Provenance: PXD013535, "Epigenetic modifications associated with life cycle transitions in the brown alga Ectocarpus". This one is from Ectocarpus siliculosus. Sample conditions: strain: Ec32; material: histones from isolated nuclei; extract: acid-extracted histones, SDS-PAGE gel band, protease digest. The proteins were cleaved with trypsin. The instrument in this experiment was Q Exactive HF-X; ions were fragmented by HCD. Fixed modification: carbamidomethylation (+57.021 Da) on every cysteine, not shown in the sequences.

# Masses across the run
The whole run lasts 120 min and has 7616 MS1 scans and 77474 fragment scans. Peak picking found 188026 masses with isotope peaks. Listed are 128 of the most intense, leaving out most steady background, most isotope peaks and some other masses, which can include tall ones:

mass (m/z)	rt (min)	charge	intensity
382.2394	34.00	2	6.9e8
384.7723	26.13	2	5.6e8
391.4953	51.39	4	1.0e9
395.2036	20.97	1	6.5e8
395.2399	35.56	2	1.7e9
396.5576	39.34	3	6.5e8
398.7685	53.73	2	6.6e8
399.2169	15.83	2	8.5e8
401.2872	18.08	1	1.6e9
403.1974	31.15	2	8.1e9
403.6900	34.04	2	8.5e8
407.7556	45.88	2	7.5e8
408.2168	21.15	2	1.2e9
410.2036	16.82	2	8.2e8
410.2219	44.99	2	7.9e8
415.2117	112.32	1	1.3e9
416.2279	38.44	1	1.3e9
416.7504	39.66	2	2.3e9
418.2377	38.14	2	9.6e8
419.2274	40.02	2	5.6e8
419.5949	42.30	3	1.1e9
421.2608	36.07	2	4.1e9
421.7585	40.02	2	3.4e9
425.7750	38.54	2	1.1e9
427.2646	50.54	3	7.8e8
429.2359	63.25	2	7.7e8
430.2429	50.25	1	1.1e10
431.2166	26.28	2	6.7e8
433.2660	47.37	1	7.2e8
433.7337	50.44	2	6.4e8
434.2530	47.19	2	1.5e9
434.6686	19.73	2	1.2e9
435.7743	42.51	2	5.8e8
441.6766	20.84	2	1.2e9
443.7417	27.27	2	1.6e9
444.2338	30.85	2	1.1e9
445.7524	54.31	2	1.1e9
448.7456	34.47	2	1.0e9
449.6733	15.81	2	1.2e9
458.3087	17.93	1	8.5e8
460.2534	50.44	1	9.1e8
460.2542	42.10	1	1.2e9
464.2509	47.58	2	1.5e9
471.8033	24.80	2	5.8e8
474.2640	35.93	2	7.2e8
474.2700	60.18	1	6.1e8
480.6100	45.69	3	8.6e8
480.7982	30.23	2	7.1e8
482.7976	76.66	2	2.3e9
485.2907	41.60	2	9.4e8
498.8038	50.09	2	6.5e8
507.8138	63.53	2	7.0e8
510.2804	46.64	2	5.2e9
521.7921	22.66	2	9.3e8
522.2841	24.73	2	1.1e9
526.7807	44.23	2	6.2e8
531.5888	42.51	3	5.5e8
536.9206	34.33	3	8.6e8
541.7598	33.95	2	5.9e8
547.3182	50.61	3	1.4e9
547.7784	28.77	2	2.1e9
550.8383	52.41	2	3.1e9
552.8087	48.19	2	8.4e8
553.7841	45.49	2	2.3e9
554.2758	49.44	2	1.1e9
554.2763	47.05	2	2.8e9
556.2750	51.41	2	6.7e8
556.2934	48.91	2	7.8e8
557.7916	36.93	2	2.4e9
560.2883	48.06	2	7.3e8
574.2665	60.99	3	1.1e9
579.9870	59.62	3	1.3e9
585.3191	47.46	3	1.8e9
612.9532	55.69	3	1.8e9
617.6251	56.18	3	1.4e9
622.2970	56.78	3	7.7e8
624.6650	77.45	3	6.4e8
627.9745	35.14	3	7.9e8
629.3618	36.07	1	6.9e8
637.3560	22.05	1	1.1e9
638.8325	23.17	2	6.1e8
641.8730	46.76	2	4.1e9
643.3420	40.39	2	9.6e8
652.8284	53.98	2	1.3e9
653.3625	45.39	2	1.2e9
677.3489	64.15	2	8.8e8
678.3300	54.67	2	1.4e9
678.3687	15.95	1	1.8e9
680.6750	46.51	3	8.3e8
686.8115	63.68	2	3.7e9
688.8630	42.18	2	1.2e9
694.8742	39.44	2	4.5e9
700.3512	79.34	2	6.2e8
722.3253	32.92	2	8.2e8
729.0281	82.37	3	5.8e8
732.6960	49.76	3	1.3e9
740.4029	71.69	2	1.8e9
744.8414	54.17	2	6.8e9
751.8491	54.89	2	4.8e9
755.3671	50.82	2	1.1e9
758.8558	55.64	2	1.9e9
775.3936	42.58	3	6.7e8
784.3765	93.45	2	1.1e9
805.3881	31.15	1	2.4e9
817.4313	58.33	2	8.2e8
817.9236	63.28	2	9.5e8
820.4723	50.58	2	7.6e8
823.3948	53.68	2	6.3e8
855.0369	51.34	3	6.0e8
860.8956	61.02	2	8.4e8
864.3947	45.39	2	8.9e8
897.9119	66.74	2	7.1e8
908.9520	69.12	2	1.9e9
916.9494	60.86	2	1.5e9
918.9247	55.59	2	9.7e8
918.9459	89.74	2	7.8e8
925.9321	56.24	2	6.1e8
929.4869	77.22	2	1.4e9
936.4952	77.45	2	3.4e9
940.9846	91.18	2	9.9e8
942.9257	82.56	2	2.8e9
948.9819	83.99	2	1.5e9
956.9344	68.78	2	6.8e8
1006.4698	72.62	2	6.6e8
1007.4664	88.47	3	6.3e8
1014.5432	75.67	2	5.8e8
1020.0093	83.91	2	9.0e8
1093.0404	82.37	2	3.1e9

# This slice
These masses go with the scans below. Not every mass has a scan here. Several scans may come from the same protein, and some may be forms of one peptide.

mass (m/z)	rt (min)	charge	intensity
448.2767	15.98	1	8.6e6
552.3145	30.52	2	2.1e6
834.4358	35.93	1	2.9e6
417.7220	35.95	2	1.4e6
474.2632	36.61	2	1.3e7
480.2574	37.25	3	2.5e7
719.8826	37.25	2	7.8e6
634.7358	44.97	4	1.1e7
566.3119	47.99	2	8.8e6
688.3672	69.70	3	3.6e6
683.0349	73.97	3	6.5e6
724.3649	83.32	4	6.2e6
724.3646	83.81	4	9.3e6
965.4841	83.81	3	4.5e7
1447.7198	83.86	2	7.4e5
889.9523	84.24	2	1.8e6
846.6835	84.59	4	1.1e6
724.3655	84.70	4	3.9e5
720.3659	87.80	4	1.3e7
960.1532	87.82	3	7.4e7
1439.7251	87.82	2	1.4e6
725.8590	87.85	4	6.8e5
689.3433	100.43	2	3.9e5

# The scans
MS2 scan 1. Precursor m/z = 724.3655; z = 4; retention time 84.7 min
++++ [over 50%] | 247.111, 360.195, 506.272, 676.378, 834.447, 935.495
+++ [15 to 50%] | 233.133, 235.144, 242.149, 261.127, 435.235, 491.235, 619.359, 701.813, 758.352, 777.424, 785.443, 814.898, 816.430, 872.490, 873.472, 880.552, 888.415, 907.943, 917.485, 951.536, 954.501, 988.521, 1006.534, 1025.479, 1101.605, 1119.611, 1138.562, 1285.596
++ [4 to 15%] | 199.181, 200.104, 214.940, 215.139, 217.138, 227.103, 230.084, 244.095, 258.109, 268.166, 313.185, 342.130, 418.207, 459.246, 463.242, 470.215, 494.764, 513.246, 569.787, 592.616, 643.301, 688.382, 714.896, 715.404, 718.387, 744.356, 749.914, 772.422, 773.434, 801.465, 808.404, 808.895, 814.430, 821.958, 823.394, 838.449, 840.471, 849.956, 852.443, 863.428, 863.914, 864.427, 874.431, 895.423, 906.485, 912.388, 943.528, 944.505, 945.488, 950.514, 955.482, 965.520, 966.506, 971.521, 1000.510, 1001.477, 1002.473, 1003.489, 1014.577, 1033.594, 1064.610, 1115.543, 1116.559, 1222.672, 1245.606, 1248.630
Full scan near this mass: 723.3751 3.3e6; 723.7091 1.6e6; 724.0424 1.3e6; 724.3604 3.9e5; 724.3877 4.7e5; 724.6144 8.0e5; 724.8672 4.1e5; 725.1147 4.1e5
Proposed sequence: VM(+15.99)LMPEDKPETDLIM(+15.99)IATGTGIAPYR, 99%
From: ferredoxin--NADP(+) reductase (Esi_0112_0005, D8LCX8)
Explained peaks:
935.50: y9
360.20: b3
834.45: y8
676.38: y6
247.11: b2
506.27: y4
758.35: b13++
491.24: b4
435.24: y3
701.81: b12++
777.42: y7
242.15: internal-GIA
1006.53: y10
988.52: y10-H2O
917.49: y9-H2O
619.36: y5
261.13: internal-M(+15.99)L
816.43: y8-H2O
1101.61: y11-H2O
814.90: b14++
888.42: b15++
1119.61: y11
233.13: internal-M(+15.99)L-CO
342.13: internal-PED
418.21: y3-NH3
463.24: a4
459.25: y9-H2O++
494.76: y10-H2O++
227.10: internal-PE
1248.63: y12-H2O

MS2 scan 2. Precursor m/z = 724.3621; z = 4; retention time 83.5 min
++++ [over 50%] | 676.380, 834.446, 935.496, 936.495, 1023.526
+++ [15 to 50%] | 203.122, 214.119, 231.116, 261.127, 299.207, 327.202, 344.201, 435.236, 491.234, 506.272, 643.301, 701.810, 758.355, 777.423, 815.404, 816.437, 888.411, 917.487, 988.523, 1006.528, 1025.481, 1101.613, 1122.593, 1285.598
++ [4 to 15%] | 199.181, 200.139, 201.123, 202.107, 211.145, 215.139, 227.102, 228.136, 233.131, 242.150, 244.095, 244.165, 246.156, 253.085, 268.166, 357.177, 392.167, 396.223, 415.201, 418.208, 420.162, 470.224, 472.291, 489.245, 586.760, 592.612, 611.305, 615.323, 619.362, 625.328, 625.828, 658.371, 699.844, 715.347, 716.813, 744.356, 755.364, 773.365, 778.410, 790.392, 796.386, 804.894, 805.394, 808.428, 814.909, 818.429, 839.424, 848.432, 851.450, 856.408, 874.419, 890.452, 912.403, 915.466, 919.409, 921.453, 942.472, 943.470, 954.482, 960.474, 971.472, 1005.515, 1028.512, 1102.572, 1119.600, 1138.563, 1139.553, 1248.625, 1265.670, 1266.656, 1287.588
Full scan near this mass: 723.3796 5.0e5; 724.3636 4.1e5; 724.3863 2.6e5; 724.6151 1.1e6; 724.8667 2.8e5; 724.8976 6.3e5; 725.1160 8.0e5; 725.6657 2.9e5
Same precursor as scan 1. A modification may sit on another residue here, which would move the fragments between the two sites. Recurring here: that scan's y4, y5, y6, y7, y8, y9, y10 and y11.
Proposed sequence: VMLM(+15.99)PEDKPETDLIM(+15.99)IATGTGIAPYR, 99%
From: ferredoxin--NADP(+) reductase (Esi_0112_0005, D8LCX8)
Explained peaks:
1023.53: y19-NH3++
935.50: y9
676.38: y6
834.45: y8
506.27: y4
203.12: a2
261.13: internal-LM(+15.99)
758.36: b13++
988.52: y10-H2O
491.23: b4
435.24: y3
231.12: b2
917.49: y9-H2O
777.42: y7
1006.53: y10
888.41: b15++
344.20: b3
701.81: b12++
816.44: y8-H2O
815.40: b14++ isotope
1101.61: y11-H2O
619.36: y5
814.91: b14++
1138.56: b21++
625.83: y12-NH3++ isotope
1119.60: y11
418.21: y3-NH3
1102.57: y11-NH3
233.13: internal-LM(+15.99)-CO
1248.63: y12-H2O
392.17: internal-MLM(+15.99)
242.15: internal-GIA
625.33: y12-NH3++
470.22: internal-PEDK
971.47: b17-H2O++
1266.66: y12
227.10: internal-PE
1287.59: b11
489.25: y4-NH3

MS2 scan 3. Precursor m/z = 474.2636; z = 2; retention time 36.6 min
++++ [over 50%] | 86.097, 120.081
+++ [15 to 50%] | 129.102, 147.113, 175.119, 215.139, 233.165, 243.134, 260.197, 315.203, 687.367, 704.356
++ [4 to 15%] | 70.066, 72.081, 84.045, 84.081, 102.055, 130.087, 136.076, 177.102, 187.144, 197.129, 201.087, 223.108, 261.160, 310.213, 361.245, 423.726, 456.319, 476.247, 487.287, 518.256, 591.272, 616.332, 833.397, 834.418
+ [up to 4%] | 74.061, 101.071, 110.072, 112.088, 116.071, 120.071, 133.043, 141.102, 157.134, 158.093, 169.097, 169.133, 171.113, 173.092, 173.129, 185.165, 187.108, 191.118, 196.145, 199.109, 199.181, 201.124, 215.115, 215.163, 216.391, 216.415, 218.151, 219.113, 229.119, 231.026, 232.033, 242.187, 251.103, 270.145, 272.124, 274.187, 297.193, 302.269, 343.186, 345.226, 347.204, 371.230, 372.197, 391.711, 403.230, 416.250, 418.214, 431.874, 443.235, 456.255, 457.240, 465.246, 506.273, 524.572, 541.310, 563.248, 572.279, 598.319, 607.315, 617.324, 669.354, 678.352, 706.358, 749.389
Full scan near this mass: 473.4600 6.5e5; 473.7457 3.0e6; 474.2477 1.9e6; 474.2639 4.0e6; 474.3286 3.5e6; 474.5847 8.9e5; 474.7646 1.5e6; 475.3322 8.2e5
Proposed sequence: LFAEATPAK, 99%
From: ferredoxin--NADP(+) reductase (Esi_0112_0005, D8LCX8)
Explained peaks:
86.10: immonium L/I
120.08: immonium F
233.17: a2
315.20: y3
687.37: y7
147.11: y1
129.10: y1-H2O
261.16: b2
102.06: immonium E
70.07: immonium P
616.33: y6
84.08: immonium K-NH3
130.09: y1-NH3
487.29: y5
201.09: internal-AE
84.05: immonium E-H2O
171.11: internal-TP-CO
191.12: internal-FA-CO
169.10: internal-PA
416.25: y4
173.09: internal-AT
74.06: immonium T
219.11: internal-FA
199.11: internal-TP
141.10: internal-PA-CO
272.12: internal-AEA
218.15: y2
201.12: y2-NH3
598.32: y6-H2O
270.15: internal-ATP
297.19: y3-H2O
669.35: y7-H2O
Likely also present: RTNAENEFVTIK (3+), giving y2 260.20, y3 361.25, b3 372.20, b4 443.24, b5 572.28

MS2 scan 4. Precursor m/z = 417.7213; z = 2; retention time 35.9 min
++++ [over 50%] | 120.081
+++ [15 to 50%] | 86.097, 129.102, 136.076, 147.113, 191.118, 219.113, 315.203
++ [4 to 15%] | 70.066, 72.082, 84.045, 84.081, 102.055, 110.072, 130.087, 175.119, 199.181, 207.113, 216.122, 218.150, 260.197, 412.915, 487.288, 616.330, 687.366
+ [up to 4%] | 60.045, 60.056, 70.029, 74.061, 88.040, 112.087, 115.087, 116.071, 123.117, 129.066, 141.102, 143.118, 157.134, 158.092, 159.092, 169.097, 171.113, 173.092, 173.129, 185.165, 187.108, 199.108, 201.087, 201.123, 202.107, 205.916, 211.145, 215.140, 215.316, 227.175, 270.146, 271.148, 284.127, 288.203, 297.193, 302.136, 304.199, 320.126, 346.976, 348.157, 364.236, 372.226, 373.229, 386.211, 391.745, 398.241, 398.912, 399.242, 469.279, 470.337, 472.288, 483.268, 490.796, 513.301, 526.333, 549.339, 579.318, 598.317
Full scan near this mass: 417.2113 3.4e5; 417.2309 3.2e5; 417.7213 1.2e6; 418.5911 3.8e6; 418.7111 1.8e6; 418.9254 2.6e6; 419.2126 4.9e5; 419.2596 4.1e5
Against scan 3, the neutral mass is about 113.08 Da lighter. The peaks in common include that scan's y1, y2, y3, y5, y6 and y7.
Proposed sequence: FAEATPAK, 99%
From: ferredoxin--NADP(+) reductase (Esi_0112_0005, D8LCX8)
Explained peaks:
120.08: immonium F
191.12: a2
315.20: y3
129.10: y1-H2O
219.11: b2
147.11: y1
70.07: immonium P
84.08: immonium K-NH3
616.33: y6
130.09: y1-NH3
102.06: immonium E
687.37: y7
84.05: immonium E-H2O
487.29: y5
218.15: y2
201.12: y2-NH3
598.32: y6-H2O
169.10: internal-PA
201.09: internal-AE
74.06: immonium T
171.11: internal-TP-CO
173.09: internal-AT
297.19: y3-H2O
199.11: internal-TP
469.28: y5-H2O
348.16: b3
398.24: y4-H2O
141.10: internal-PA-CO
270.15: internal-ATP
302.14: internal-EAT

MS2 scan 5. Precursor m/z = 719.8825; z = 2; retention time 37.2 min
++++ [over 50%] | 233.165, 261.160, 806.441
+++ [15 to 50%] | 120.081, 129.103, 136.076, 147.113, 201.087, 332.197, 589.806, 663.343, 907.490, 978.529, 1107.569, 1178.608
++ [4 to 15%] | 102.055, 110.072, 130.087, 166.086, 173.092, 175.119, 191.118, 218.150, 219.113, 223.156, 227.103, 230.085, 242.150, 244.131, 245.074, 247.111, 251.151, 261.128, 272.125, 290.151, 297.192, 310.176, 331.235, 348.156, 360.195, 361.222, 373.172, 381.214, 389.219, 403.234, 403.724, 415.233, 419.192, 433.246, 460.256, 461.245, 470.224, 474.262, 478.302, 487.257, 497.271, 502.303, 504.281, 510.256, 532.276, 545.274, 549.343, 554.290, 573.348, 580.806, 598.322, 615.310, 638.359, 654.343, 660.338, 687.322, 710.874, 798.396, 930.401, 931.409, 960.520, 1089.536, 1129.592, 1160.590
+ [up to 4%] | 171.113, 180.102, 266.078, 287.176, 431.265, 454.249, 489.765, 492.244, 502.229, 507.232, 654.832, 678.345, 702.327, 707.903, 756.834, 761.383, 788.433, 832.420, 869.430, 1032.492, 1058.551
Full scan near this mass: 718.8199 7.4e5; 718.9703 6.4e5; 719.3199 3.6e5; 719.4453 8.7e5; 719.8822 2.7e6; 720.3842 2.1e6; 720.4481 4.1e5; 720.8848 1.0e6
Compared with scan 3, this peptide measures about 491.24 Da heavier. Recurring here: scan 3's b2 and y1. Moved by the same mass: that scan's y3 to 806.44 (y7 here), y4 to 907.49 (y8 here), y5 to 978.53 (y9 here), y6 to 1107.57 (y10 here), y7 to 1178.61 (y11 here).
Proposed sequence: LFAEATPAKEAYK, 99%
From: ferredoxin--NADP(+) reductase (Esi_0112_0005, D8LCX8)
Explained peaks:
233.17: a2
261.16: b2
806.44: y7
1178.61: y11
120.08: immonium F
589.81: y11++
332.20: b3
907.49: y8
978.53: y9
1107.57: y10
129.10: y1-H2O
147.11: y1
663.34: y12++
201.09: internal-AE
136.08: immonium Y
660.34: internal-PAKEAY
272.13: internal-AEA
348.16: internal-FAE
219.11: internal-FA
297.19: internal-PAK
310.18: y2
419.19: internal-FAEA
130.09: y1-NH3
173.09: internal-AT
461.25: b4
554.29: y10++
497.27: internal-PAKEA
510.26: y4
381.21: y3
710.87: precursor-H2O++
433.25: a4
373.17: internal-AEAT
191.12: internal-FA-CO
580.81: y11-H2O++
638.36: y5
654.34: y12-H2O++
1129.59: b11
1160.59: y11-H2O
532.28: b5
403.72: y7++
960.52: y9-H2O
102.06: immonium E
504.28: a5
615.31: b6-H2O
654.83: y12-NH3++
492.24: y4-H2O
1058.55: b10
788.43: y7-H2O
454.25: y8++
489.77: y9++

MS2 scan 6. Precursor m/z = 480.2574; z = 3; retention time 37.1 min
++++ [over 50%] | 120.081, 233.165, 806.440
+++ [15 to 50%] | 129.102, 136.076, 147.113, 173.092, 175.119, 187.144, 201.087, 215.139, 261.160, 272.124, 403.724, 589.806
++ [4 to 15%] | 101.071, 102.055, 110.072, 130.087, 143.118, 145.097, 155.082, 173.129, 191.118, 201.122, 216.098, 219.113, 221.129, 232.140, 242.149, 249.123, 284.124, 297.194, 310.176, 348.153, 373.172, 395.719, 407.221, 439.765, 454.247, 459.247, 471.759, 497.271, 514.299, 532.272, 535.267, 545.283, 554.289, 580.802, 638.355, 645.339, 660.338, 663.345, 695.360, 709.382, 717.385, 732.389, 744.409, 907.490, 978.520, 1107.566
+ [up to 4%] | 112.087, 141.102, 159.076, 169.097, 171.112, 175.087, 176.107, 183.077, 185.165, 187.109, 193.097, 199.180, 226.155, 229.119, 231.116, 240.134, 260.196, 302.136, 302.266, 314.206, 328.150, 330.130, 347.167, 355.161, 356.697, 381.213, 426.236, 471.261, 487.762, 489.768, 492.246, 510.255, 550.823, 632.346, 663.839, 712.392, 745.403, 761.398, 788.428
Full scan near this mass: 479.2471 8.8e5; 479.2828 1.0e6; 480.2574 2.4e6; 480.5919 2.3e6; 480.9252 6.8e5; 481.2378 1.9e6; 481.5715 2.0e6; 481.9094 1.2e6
Same neutral mass as scan 5, in a different charge state and at about the same time. Shared peaks include scan 5's y8, y8++, y9, y9++, y10, y10++, y11++ and y12++.
Proposed sequence: LFAEATPAKEAYK, 99%
From: ferredoxin--NADP(+) reductase (Esi_0112_0005, D8LCX8)
Explained peaks:
120.08: immonium F
233.17: a2
806.44: y7
201.09: internal-AE
129.10: y1-H2O
173.09: internal-AT
136.08: immonium Y
147.11: y1
403.72: y7++
589.81: y11++
272.12: internal-AEA
261.16: b2
130.09: y1-NH3
219.11: internal-FA
978.52: y9
191.12: internal-FA-CO
660.34: internal-PAKEAY
907.49: y8
545.28: y10-H2O++
497.27: internal-PAKEA
454.25: y8++
663.35: y12++
554.29: y10++
310.18: y2
102.06: immonium E
155.08: internal-AT-H2O
297.19: internal-PAK
348.15: internal-FAE
373.17: internal-AEAT
145.10: internal-AT-CO
1107.57: y10
580.80: y11-H2O++
638.36: y5
284.12: internal-EAT-H2O
532.27: b5
709.38: y6
489.77: y9++
510.26: y4
426.24: internal-PAKE
381.21: y3
788.43: y7-H2O
492.25: y4-H2O
169.10: internal-PA
302.14: internal-EAT
183.08: internal-AE-H2O
141.10: internal-PA-CO

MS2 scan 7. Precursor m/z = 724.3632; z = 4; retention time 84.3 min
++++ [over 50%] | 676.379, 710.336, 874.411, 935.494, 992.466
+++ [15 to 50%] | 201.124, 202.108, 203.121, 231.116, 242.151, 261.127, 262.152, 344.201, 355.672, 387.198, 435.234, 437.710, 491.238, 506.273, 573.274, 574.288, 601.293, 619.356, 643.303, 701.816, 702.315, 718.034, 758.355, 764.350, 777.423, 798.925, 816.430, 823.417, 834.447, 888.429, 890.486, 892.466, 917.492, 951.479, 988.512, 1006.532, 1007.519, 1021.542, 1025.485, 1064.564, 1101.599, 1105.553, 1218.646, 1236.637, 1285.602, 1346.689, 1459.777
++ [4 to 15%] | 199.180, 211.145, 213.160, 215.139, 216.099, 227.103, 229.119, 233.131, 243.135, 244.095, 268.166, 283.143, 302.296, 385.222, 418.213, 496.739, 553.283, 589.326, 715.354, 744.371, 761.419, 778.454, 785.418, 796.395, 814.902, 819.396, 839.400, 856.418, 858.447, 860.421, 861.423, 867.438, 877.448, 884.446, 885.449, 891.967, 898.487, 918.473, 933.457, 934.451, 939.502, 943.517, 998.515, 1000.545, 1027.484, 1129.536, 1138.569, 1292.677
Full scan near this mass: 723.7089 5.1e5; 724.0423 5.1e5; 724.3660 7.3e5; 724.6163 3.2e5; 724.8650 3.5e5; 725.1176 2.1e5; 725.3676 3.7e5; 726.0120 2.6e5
The same precursor as scan 2. Shared peaks include that scan's y3, y4, y5, y6, y7, y8, y9 and y10.
Proposed sequence: VMLM(+15.99)PEDKPETDLIM(+15.99)IATGTGIAPYR, 99%
From: ferredoxin--NADP(+) reductase (Esi_0112_0005, D8LCX8)
Explained peaks:
935.49: y9
676.38: y6
506.27: y4
834.45: y8
777.42: y7
203.12: a2
435.23: y3
231.12: b2
917.49: y9-H2O
988.51: y10-H2O
758.36: b13++
491.24: b4
702.32: b12++ isotope
701.82: b12++
1006.53: y10
344.20: b3
619.36: y5
242.15: internal-GIA
816.43: y8-H2O
1101.60: y11-H2O
918.47: y9-NH3
814.90: b14++
418.21: y3-NH3
216.10: internal-GTG
1129.54: b21-H2O++

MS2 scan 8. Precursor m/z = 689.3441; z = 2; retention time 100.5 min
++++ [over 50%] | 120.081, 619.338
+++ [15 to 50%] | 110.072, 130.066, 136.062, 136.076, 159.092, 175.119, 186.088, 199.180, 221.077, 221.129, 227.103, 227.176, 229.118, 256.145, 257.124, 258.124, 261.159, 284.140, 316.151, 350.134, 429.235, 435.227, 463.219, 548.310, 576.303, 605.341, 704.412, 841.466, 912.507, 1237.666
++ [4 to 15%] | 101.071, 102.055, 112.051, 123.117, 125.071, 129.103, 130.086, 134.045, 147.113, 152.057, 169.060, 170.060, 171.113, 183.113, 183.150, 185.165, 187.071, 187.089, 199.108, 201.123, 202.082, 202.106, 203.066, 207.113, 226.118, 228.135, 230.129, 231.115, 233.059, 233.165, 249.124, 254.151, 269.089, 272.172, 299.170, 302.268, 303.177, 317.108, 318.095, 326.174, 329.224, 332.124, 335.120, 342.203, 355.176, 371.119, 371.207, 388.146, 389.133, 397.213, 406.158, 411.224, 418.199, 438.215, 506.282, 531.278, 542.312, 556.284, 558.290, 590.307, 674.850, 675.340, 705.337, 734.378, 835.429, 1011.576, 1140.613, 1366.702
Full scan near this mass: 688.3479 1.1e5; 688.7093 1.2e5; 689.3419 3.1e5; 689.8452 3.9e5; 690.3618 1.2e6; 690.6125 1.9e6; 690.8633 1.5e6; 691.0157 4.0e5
Proposed sequence: GQAWLFLGVANSD, 98%
From: ferredoxin--NADP(+) reductase (Esi_0112_0005, D8LCX8)
Explained peaks:
120.08: immonium F
186.09: b2
159.09: immonium W
257.12: b3
221.08: y2
203.07: y2-H2O
388.15: y4-H2O
169.06: b2-NH3
406.16: y4
335.12: y3
389.13: y4-NH3
556.28: b5
371.21: internal-AWL
228.14: internal-GVA
317.11: y3-H2O
134.05: y1
318.10: y3-NH3
101.07: immonium Q

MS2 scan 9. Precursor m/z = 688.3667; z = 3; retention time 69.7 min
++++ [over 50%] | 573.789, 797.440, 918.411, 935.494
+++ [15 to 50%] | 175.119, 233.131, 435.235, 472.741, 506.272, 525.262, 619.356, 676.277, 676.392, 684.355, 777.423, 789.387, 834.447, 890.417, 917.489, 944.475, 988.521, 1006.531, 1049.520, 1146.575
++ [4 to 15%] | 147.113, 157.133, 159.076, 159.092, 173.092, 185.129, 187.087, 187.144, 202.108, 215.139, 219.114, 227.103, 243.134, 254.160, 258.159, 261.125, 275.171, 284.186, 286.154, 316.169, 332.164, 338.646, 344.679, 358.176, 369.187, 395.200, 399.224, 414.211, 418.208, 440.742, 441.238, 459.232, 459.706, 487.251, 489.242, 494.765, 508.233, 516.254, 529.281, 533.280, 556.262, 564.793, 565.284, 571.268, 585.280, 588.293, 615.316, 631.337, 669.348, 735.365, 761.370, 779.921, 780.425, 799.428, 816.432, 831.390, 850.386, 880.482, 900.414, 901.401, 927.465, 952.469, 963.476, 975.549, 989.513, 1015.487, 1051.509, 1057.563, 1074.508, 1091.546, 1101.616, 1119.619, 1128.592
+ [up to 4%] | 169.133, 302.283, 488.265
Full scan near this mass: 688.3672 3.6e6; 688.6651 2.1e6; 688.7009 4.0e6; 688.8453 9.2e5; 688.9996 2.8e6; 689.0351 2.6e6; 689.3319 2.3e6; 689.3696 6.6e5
Against scan 2, this peptide measures about 831.34 Da lighter. Recurring here: scan 2's y3, y4, y5, y7, y8, y9, y10 and y11. Moved by the same mass, divided by the ion's charge: scan 2's b15++ to 472.74 (b8++ here).
Proposed sequence: KPETDLIM(+15.99)IATGTGIAPYR, 99%
From: ferredoxin--NADP(+) reductase (Esi_0112_0005, D8LCX8)
Explained peaks:
935.49: y9
797.44: b7
834.45: y8
944.48: b8
472.74: b8++
506.27: y4
684.36: b6
435.24: y3
1006.53: y10
988.52: y10-H2O
777.42: y7
917.49: y9-H2O
619.36: y5
175.12: y1
233.13: internal-IM(+15.99)-CO
880.48: b8-CH4SO
261.13: internal-IM(+15.99)
418.21: y3-NH3
989.51: y10-NH3
1057.56: b9
816.43: y8-H2O
1128.59: b10
159.08: internal-TG
1101.62: y11-H2O
399.22: b7++
1119.62: y11
571.27: b5
669.35: internal-PETDLI
185.13: internal-IA
556.26: internal-PETDL
157.13: internal-IA-CO
529.28: b9++
173.09: internal-AT
332.16: internal-M(+15.99)IA
227.10: internal-PE
494.77: y10-H2O++
489.24: y4-NH3
488.27: y4-H2O

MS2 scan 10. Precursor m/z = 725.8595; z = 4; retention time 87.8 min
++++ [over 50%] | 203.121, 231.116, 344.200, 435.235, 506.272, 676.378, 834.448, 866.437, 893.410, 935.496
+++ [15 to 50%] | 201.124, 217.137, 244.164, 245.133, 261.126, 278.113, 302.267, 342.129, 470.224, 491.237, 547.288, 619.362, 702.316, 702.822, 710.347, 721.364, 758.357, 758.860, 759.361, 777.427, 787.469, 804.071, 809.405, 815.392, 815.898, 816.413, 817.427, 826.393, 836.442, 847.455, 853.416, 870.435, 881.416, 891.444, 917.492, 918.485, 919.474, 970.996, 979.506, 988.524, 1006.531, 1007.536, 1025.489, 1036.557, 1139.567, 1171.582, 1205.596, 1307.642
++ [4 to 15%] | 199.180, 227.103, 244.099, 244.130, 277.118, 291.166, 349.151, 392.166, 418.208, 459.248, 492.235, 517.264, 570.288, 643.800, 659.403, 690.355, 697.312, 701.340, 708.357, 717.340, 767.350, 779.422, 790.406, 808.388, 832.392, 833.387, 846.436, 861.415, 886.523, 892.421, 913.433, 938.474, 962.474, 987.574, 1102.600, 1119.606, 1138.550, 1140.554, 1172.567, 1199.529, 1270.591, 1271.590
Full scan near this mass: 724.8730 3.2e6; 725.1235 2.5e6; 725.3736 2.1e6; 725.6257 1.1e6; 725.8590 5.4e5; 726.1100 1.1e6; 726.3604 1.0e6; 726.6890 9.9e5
Compared with scan 1, this peptide measures about 5.98 Da heavier. Shared peaks include that scan's y3, y4, y5, y6, y7, y8, y9 and y10.
Proposed sequence: VMLM(+15.99)PEDKPETDLIMIATGTGIAPYR with a sodium ion in place of a proton (+21.982 Da); the site is not settled, 80%; or VMLMPEDKPETDLIM(+15.99)IATGTGIAPYR with a sodium ion in place of a proton (+21.982 Da) (unlocalised), 5%
Positional isomers that this scan does not fully resolve.
From: ferredoxin--NADP(+) reductase (Esi_0112_0005, D8LCX8)
Explained peaks for the first candidate:
231.12: b2
203.12: a2
506.27: y4
676.38: y6
834.45: y8
935.50: y9
344.20: b3
435.24: y3
804.07: y22+++
1007.54: y10 isotope
1006.53: y10
777.43: y7
971.00: y18++
988.52: y10-H2O
217.14: internal-ML-CO
491.24: b4
261.13: internal-LM(+15.99)
721.36: precursor-H2O++++
619.36: y5
470.22: internal-PEDK
917.49: y9-H2O
1025.49: b18-NH3++
245.13: internal-ML
817.43: y8-NH3
1205.60: y22++
342.13: internal-PED
962.47: y18-NH3++
418.21: y3-NH3
1102.60: y11-NH3
227.10: internal-PE
392.17: internal-MLM(+15.99)
244.13: internal-DK
459.25: y9-H2O++

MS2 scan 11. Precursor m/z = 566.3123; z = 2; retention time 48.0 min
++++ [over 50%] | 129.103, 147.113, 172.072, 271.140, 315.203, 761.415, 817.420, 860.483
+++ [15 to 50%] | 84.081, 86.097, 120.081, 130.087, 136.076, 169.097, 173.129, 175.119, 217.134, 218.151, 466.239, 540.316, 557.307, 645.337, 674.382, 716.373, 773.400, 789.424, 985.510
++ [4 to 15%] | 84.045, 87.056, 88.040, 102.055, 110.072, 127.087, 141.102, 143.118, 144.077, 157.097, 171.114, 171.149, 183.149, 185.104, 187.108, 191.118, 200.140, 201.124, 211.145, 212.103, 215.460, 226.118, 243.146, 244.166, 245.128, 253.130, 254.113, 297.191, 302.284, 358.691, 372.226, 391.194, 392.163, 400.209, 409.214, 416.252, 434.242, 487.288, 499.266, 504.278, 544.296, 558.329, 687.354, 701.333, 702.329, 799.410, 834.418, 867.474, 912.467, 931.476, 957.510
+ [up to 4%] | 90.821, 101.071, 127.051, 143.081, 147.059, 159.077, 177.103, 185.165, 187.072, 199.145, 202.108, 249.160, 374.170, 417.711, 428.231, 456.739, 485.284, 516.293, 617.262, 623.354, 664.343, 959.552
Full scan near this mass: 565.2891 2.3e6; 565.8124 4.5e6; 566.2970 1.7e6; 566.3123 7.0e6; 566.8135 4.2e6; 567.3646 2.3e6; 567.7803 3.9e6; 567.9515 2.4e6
Compared with scan 3, the neutral mass is about 184.10 Da heavier. The peaks in common include that scan's y1, y2, y3, y4 and y5.
Proposed sequence: (+27.99)-RLFAEATPAK, 80%
From: ferredoxin--NADP(+) reductase (Esi_0112_0005, D8LCX8), if the peptide is right
Explained peaks:
315.20: y3
147.11: y1
129.10: y1-H2O
817.42: b7
86.10: immonium L/I
130.09: y1-NH3
789.42: a7
120.08: immonium F
557.31: precursor-H2O++
84.08: immonium K-NH3
645.34: b5
716.37: b6
218.15: y2
985.51: b9
799.41: b7-H2O
201.12: y2-NH3
957.51: a9
297.19: y3-H2O
102.06: immonium E
400.21: b7-H2O++
200.14: y2-H2O
409.21: b7++
84.05: immonium E-H2O
416.25: y4
358.69: b6++
185.10: b1
487.29: y5
499.27: b4-NH3
516.29: b4
428.23: b3-NH3

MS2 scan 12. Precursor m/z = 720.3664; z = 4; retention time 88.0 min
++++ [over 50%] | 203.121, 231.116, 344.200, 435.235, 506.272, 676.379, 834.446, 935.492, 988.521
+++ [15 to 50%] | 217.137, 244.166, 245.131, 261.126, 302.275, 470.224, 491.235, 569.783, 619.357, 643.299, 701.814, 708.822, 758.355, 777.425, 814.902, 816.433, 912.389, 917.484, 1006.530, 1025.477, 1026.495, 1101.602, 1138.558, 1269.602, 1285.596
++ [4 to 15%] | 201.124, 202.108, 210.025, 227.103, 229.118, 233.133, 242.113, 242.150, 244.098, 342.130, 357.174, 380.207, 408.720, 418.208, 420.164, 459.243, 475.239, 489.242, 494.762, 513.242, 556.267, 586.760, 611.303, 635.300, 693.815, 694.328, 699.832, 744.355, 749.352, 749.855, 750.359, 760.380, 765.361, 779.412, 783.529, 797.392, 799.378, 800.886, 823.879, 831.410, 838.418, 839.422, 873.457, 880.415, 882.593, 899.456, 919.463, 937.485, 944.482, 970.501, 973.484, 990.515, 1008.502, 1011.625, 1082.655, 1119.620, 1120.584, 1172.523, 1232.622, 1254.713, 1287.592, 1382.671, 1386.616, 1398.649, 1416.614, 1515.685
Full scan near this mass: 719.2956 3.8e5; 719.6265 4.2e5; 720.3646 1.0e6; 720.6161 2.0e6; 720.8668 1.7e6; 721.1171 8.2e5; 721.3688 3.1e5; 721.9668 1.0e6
Compared with scan 2, this peptide measures about 15.98 Da lighter. Recurring here: that scan's y4, y5, y6, y7, y8, y9, y10 and y11. Shifted by that mass, divided by the ion's charge: that scan's b15++ to 880.42.
Proposed sequence: VMLM(+15.99)PEDKPETDLIMIATGTGIAPYR, 98%
From: ferredoxin--NADP(+) reductase (Esi_0112_0005, D8LCX8)
Explained peaks:
676.38: y6
506.27: y4
231.12: b2
935.49: y9
834.45: y8
203.12: a2
344.20: b3
435.24: y3
988.52: y10-H2O
777.43: y7
917.48: y9-H2O
758.36: b13++
1006.53: y10
619.36: y5
491.24: b4
701.81: b12++
217.14: internal-ML-CO
816.43: y8-H2O
261.13: internal-LM(+15.99)
814.90: b14++
1101.60: y11-H2O
245.13: internal-ML
470.22: internal-PEDK
418.21: y3-NH3
1119.62: y11
880.42: b15++
201.12: internal-DL-CO
459.24: y9-H2O++
635.30: b11-H2O++
408.72: y8-H2O++
227.10: internal-PE
750.36: b13-H2O++ 2nd isotope
242.15: internal-GIA
342.13: internal-PED
494.76: y10-H2O++
489.24: y4-NH3
233.13: internal-LM(+15.99)-CO
380.21: y7-H2O++
229.12: internal-DL
749.86: b13-H2O++ isotope
749.35: b13-H2O++
1287.59: b11

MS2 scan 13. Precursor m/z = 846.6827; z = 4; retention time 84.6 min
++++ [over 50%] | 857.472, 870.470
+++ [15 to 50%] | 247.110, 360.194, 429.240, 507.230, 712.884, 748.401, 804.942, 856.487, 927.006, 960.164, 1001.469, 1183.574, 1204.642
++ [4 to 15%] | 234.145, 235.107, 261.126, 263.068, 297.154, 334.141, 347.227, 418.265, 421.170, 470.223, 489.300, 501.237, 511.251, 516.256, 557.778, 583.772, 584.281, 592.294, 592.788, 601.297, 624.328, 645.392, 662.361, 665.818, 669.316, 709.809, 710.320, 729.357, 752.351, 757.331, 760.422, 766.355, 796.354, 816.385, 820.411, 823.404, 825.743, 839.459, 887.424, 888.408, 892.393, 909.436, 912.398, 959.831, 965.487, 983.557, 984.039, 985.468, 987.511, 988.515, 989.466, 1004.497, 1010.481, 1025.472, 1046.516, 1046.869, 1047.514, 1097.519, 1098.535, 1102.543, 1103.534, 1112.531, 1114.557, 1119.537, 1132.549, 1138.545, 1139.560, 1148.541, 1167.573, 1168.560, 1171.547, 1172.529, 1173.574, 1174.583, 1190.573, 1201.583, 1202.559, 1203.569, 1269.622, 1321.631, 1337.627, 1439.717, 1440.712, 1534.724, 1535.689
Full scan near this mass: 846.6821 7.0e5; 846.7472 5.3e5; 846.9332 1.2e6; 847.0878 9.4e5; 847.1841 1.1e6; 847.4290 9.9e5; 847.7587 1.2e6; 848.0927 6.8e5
Compared with scan 1, the neutral mass is about 489.27 Da heavier. Recurring here: scan 1's b2, b3 and b15++.
Proposed sequence: VM(+15.99)LM(+15.99)PEDKPETDLIMIATGTGIAPYRSFVR, 90%
From: ferredoxin--NADP(+) reductase (Esi_0112_0005, D8LCX8)
Explained peaks:
870.47: y16++
748.40: y14++
804.94: y15++
960.16: y26+++ isotope
712.88: y13++
247.11: b2
360.19: b3
1204.64: y22++
927.01: y17++
507.23: b4
959.83: y26+++
662.36: y12++
766.36: b13++
709.81: b12++
470.22: internal-PEDK
983.56: y18++
1203.57: b10 isotope
1138.55: b21++
888.41: b15++
1202.56: b10

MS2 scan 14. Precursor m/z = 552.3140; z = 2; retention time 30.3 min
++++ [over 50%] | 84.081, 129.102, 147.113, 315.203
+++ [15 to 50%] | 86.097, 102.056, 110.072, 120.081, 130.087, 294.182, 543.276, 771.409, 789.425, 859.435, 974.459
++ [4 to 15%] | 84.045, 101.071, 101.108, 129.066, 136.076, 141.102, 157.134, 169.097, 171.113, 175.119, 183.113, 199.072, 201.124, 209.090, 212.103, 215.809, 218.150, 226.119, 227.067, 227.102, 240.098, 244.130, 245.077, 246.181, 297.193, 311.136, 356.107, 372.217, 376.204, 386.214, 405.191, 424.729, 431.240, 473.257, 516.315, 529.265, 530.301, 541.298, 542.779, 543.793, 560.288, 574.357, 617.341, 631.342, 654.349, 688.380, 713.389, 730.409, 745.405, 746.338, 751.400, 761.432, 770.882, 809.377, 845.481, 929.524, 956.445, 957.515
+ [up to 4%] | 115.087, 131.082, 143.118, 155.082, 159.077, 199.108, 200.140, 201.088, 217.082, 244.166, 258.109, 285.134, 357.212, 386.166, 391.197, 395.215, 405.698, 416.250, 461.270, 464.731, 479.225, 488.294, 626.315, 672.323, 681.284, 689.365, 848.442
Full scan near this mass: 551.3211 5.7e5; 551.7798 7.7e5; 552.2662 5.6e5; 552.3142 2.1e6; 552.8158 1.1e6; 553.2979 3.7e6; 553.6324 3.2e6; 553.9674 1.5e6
Against scan 3, the neutral mass is about 156.10 Da heavier. Recurring here: scan 3's y1, y2, y3 and y4.
Proposed sequence: RLFAEATPAK, 99%
From: ferredoxin--NADP(+) reductase (Esi_0112_0005, D8LCX8)
Explained peaks:
129.10: y1-H2O
84.08: immonium K-NH3
147.11: y1
315.20: y3
789.43: b7
86.10: immonium L/I
130.09: y1-NH3
120.08: immonium F
102.06: immonium E
771.41: b7-H2O
761.43: a7
218.15: y2
957.52: b9
688.38: b6
101.11: immonium K
617.34: b5
929.52: a9
84.05: immonium E-H2O
386.21: b7-H2O++
201.12: y2-NH3
297.19: y3-H2O
416.25: y4
488.29: b4
395.22: b7++
200.14: y2-H2O

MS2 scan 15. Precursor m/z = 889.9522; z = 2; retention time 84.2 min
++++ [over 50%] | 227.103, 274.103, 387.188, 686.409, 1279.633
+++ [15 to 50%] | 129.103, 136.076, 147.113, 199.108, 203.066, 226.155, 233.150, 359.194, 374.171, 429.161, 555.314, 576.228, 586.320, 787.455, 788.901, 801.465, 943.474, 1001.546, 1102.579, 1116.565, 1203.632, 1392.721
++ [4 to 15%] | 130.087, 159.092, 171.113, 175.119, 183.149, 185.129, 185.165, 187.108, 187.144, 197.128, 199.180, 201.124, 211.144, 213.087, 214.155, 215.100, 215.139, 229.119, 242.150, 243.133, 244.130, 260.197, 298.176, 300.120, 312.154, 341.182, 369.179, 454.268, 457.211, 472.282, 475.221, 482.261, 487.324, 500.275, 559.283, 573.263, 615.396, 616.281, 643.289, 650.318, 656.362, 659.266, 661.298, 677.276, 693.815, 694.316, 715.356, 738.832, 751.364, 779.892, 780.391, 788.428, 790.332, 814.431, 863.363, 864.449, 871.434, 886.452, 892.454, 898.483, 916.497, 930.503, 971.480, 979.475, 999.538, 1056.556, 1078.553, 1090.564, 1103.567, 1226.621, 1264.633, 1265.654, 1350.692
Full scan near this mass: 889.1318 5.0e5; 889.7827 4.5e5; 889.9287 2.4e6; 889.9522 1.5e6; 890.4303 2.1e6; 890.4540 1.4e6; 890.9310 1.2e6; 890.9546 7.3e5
Proposed sequence: SDALLYDAEWQQVLK, 99%
From: ferredoxin--NADP(+) reductase (Esi_0112_0005, D8LCX8)
Explained peaks:
274.10: b3
1279.63: y10
387.19: b4
1116.57: y9
1392.72: y11
203.07: b2
129.10: y1-H2O
359.19: a4
147.11: y1
1001.55: y8
136.08: immonium Y
801.47: y6
500.28: b5
159.09: immonium W
930.50: y7
260.20: y2
487.32: y4
130.09: y1-NH3
369.18: b4-H2O
482.26: b5-H2O

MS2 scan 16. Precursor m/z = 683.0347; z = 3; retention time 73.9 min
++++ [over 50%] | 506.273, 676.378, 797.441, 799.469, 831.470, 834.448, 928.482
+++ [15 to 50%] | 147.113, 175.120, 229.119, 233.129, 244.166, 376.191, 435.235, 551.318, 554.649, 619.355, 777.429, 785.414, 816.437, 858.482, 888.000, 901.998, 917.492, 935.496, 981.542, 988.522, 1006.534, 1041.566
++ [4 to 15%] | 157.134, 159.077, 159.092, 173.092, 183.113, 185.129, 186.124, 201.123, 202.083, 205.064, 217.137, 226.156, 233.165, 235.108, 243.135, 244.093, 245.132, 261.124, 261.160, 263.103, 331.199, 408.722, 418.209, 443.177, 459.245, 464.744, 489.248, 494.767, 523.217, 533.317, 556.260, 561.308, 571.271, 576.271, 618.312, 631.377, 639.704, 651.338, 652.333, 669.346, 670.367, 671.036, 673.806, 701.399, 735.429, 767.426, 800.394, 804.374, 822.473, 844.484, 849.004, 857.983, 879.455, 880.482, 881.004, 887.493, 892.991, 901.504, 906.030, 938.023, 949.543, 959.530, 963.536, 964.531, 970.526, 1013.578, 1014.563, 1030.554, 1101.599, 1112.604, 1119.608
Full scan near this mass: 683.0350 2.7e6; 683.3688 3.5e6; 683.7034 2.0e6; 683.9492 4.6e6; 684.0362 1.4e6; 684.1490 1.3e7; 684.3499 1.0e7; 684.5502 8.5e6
Against scan 9, the neutral mass is about 16.00 Da lighter. Shared peaks include scan 9's y3, y4, y5, y7, y8, y9, y10 and y11. Moved by the same mass, divided by the ion's charge: that scan's b8 to 928.48, b8++ to 464.74, b9 to 1041.57, b10 to 1112.60.
Proposed sequence: KPETDLIMIATGTGIAPYR, 99%
From: ferredoxin--NADP(+) reductase (Esi_0112_0005, D8LCX8)
Explained peaks:
928.48: b8
797.44: b7
834.45: y8
506.27: y4
676.38: y6
935.50: y9
435.24: y3
777.43: y7
1006.53: y10
988.52: y10-H2O
619.36: y5
917.49: y9-H2O
1041.57: b9
233.13: internal-PY-CO
229.12: internal-DL
175.12: y1
816.44: y8-H2O
1112.60: b10
418.21: y3-NH3
261.12: internal-PY
669.35: internal-PETDLI
226.16: b2
217.14: internal-IM-CO
464.74: b8++
1101.60: y11-H2O
201.12: internal-DL-CO
556.26: internal-PETDL
489.25: y4-NH3
1119.61: y11
408.72: y8-H2O++
443.18: internal-PETD
494.77: y10-H2O++
245.13: internal-IM
157.13: internal-IA-CO
571.27: b5
185.13: internal-IA
173.09: internal-AT
1013.58: a9
159.08: internal-TG
459.25: y9-H2O++

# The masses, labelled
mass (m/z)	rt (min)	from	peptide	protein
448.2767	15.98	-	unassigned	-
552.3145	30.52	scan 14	RLFAEATPAK	ferredoxin--NADP(+) reductase (D8LCX8)
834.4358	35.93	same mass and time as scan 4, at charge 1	FAEATPAK	ferredoxin--NADP(+) reductase (D8LCX8)
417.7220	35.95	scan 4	FAEATPAK	ferredoxin--NADP(+) reductase (D8LCX8)
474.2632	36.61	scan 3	LFAEATPAK	ferredoxin--NADP(+) reductase (D8LCX8)
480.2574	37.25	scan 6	LFAEATPAKEAYK	ferredoxin--NADP(+) reductase (D8LCX8)
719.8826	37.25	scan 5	LFAEATPAKEAYK	ferredoxin--NADP(+) reductase (D8LCX8)
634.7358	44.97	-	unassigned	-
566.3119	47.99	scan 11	(+27.99)-RLFAEATPAK (uncertain)	ferredoxin--NADP(+) reductase (D8LCX8), if the peptide is right
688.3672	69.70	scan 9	KPETDLIM(+15.99)IATGTGIAPYR	ferredoxin--NADP(+) reductase (D8LCX8)
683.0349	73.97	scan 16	KPETDLIMIATGTGIAPYR	ferredoxin--NADP(+) reductase (D8LCX8)
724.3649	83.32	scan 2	VMLM(+15.99)PEDKPETDLIM(+15.99)IATGTGIAPYR	ferredoxin--NADP(+) reductase (D8LCX8)
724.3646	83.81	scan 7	VMLM(+15.99)PEDKPETDLIM(+15.99)IATGTGIAPYR	ferredoxin--NADP(+) reductase (D8LCX8)
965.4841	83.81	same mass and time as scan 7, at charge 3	VMLM(+15.99)PEDKPETDLIM(+15.99)IATGTGIAPYR	ferredoxin--NADP(+) reductase (D8LCX8)
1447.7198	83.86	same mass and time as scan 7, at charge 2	VMLM(+15.99)PEDKPETDLIM(+15.99)IATGTGIAPYR	ferredoxin--NADP(+) reductase (D8LCX8)
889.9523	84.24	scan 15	SDALLYDAEWQQVLK	ferredoxin--NADP(+) reductase (D8LCX8)
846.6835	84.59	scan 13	VM(+15.99)LM(+15.99)PEDKPETDLIMIATGTGIAPYRSFVR	ferredoxin--NADP(+) reductase (D8LCX8)
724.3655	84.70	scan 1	VM(+15.99)LMPEDKPETDLIM(+15.99)IATGTGIAPYR	ferredoxin--NADP(+) reductase (D8LCX8)
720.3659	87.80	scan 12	VMLM(+15.99)PEDKPETDLIMIATGTGIAPYR	ferredoxin--NADP(+) reductase (D8LCX8)
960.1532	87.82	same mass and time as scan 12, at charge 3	VMLM(+15.99)PEDKPETDLIMIATGTGIAPYR	ferredoxin--NADP(+) reductase (D8LCX8)
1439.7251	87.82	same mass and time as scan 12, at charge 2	VMLM(+15.99)PEDKPETDLIMIATGTGIAPYR	ferredoxin--NADP(+) reductase (D8LCX8)
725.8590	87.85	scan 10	VMLM(+15.99)PEDKPETDLIMIATGTGIAPYR and a sodium ion in place of a proton (+21.982 Da), position not fixed by the fragments (site uncertain)	ferredoxin--NADP(+) reductase (D8LCX8)
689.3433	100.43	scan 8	GQAWLFLGVANSD	ferredoxin--NADP(+) reductase (D8LCX8)

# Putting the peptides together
- Scans 1, 2, 3, 4, 5, 6, 7, 8, 9, 10, 12, 13, 14, 15 and 16: 9 peptides of ferredoxin--NADP(+) reductase (Esi_0112_0005, D8LCX8). These scans cover residues 224-293 of its 414 residues. Scan 11 may belong here too.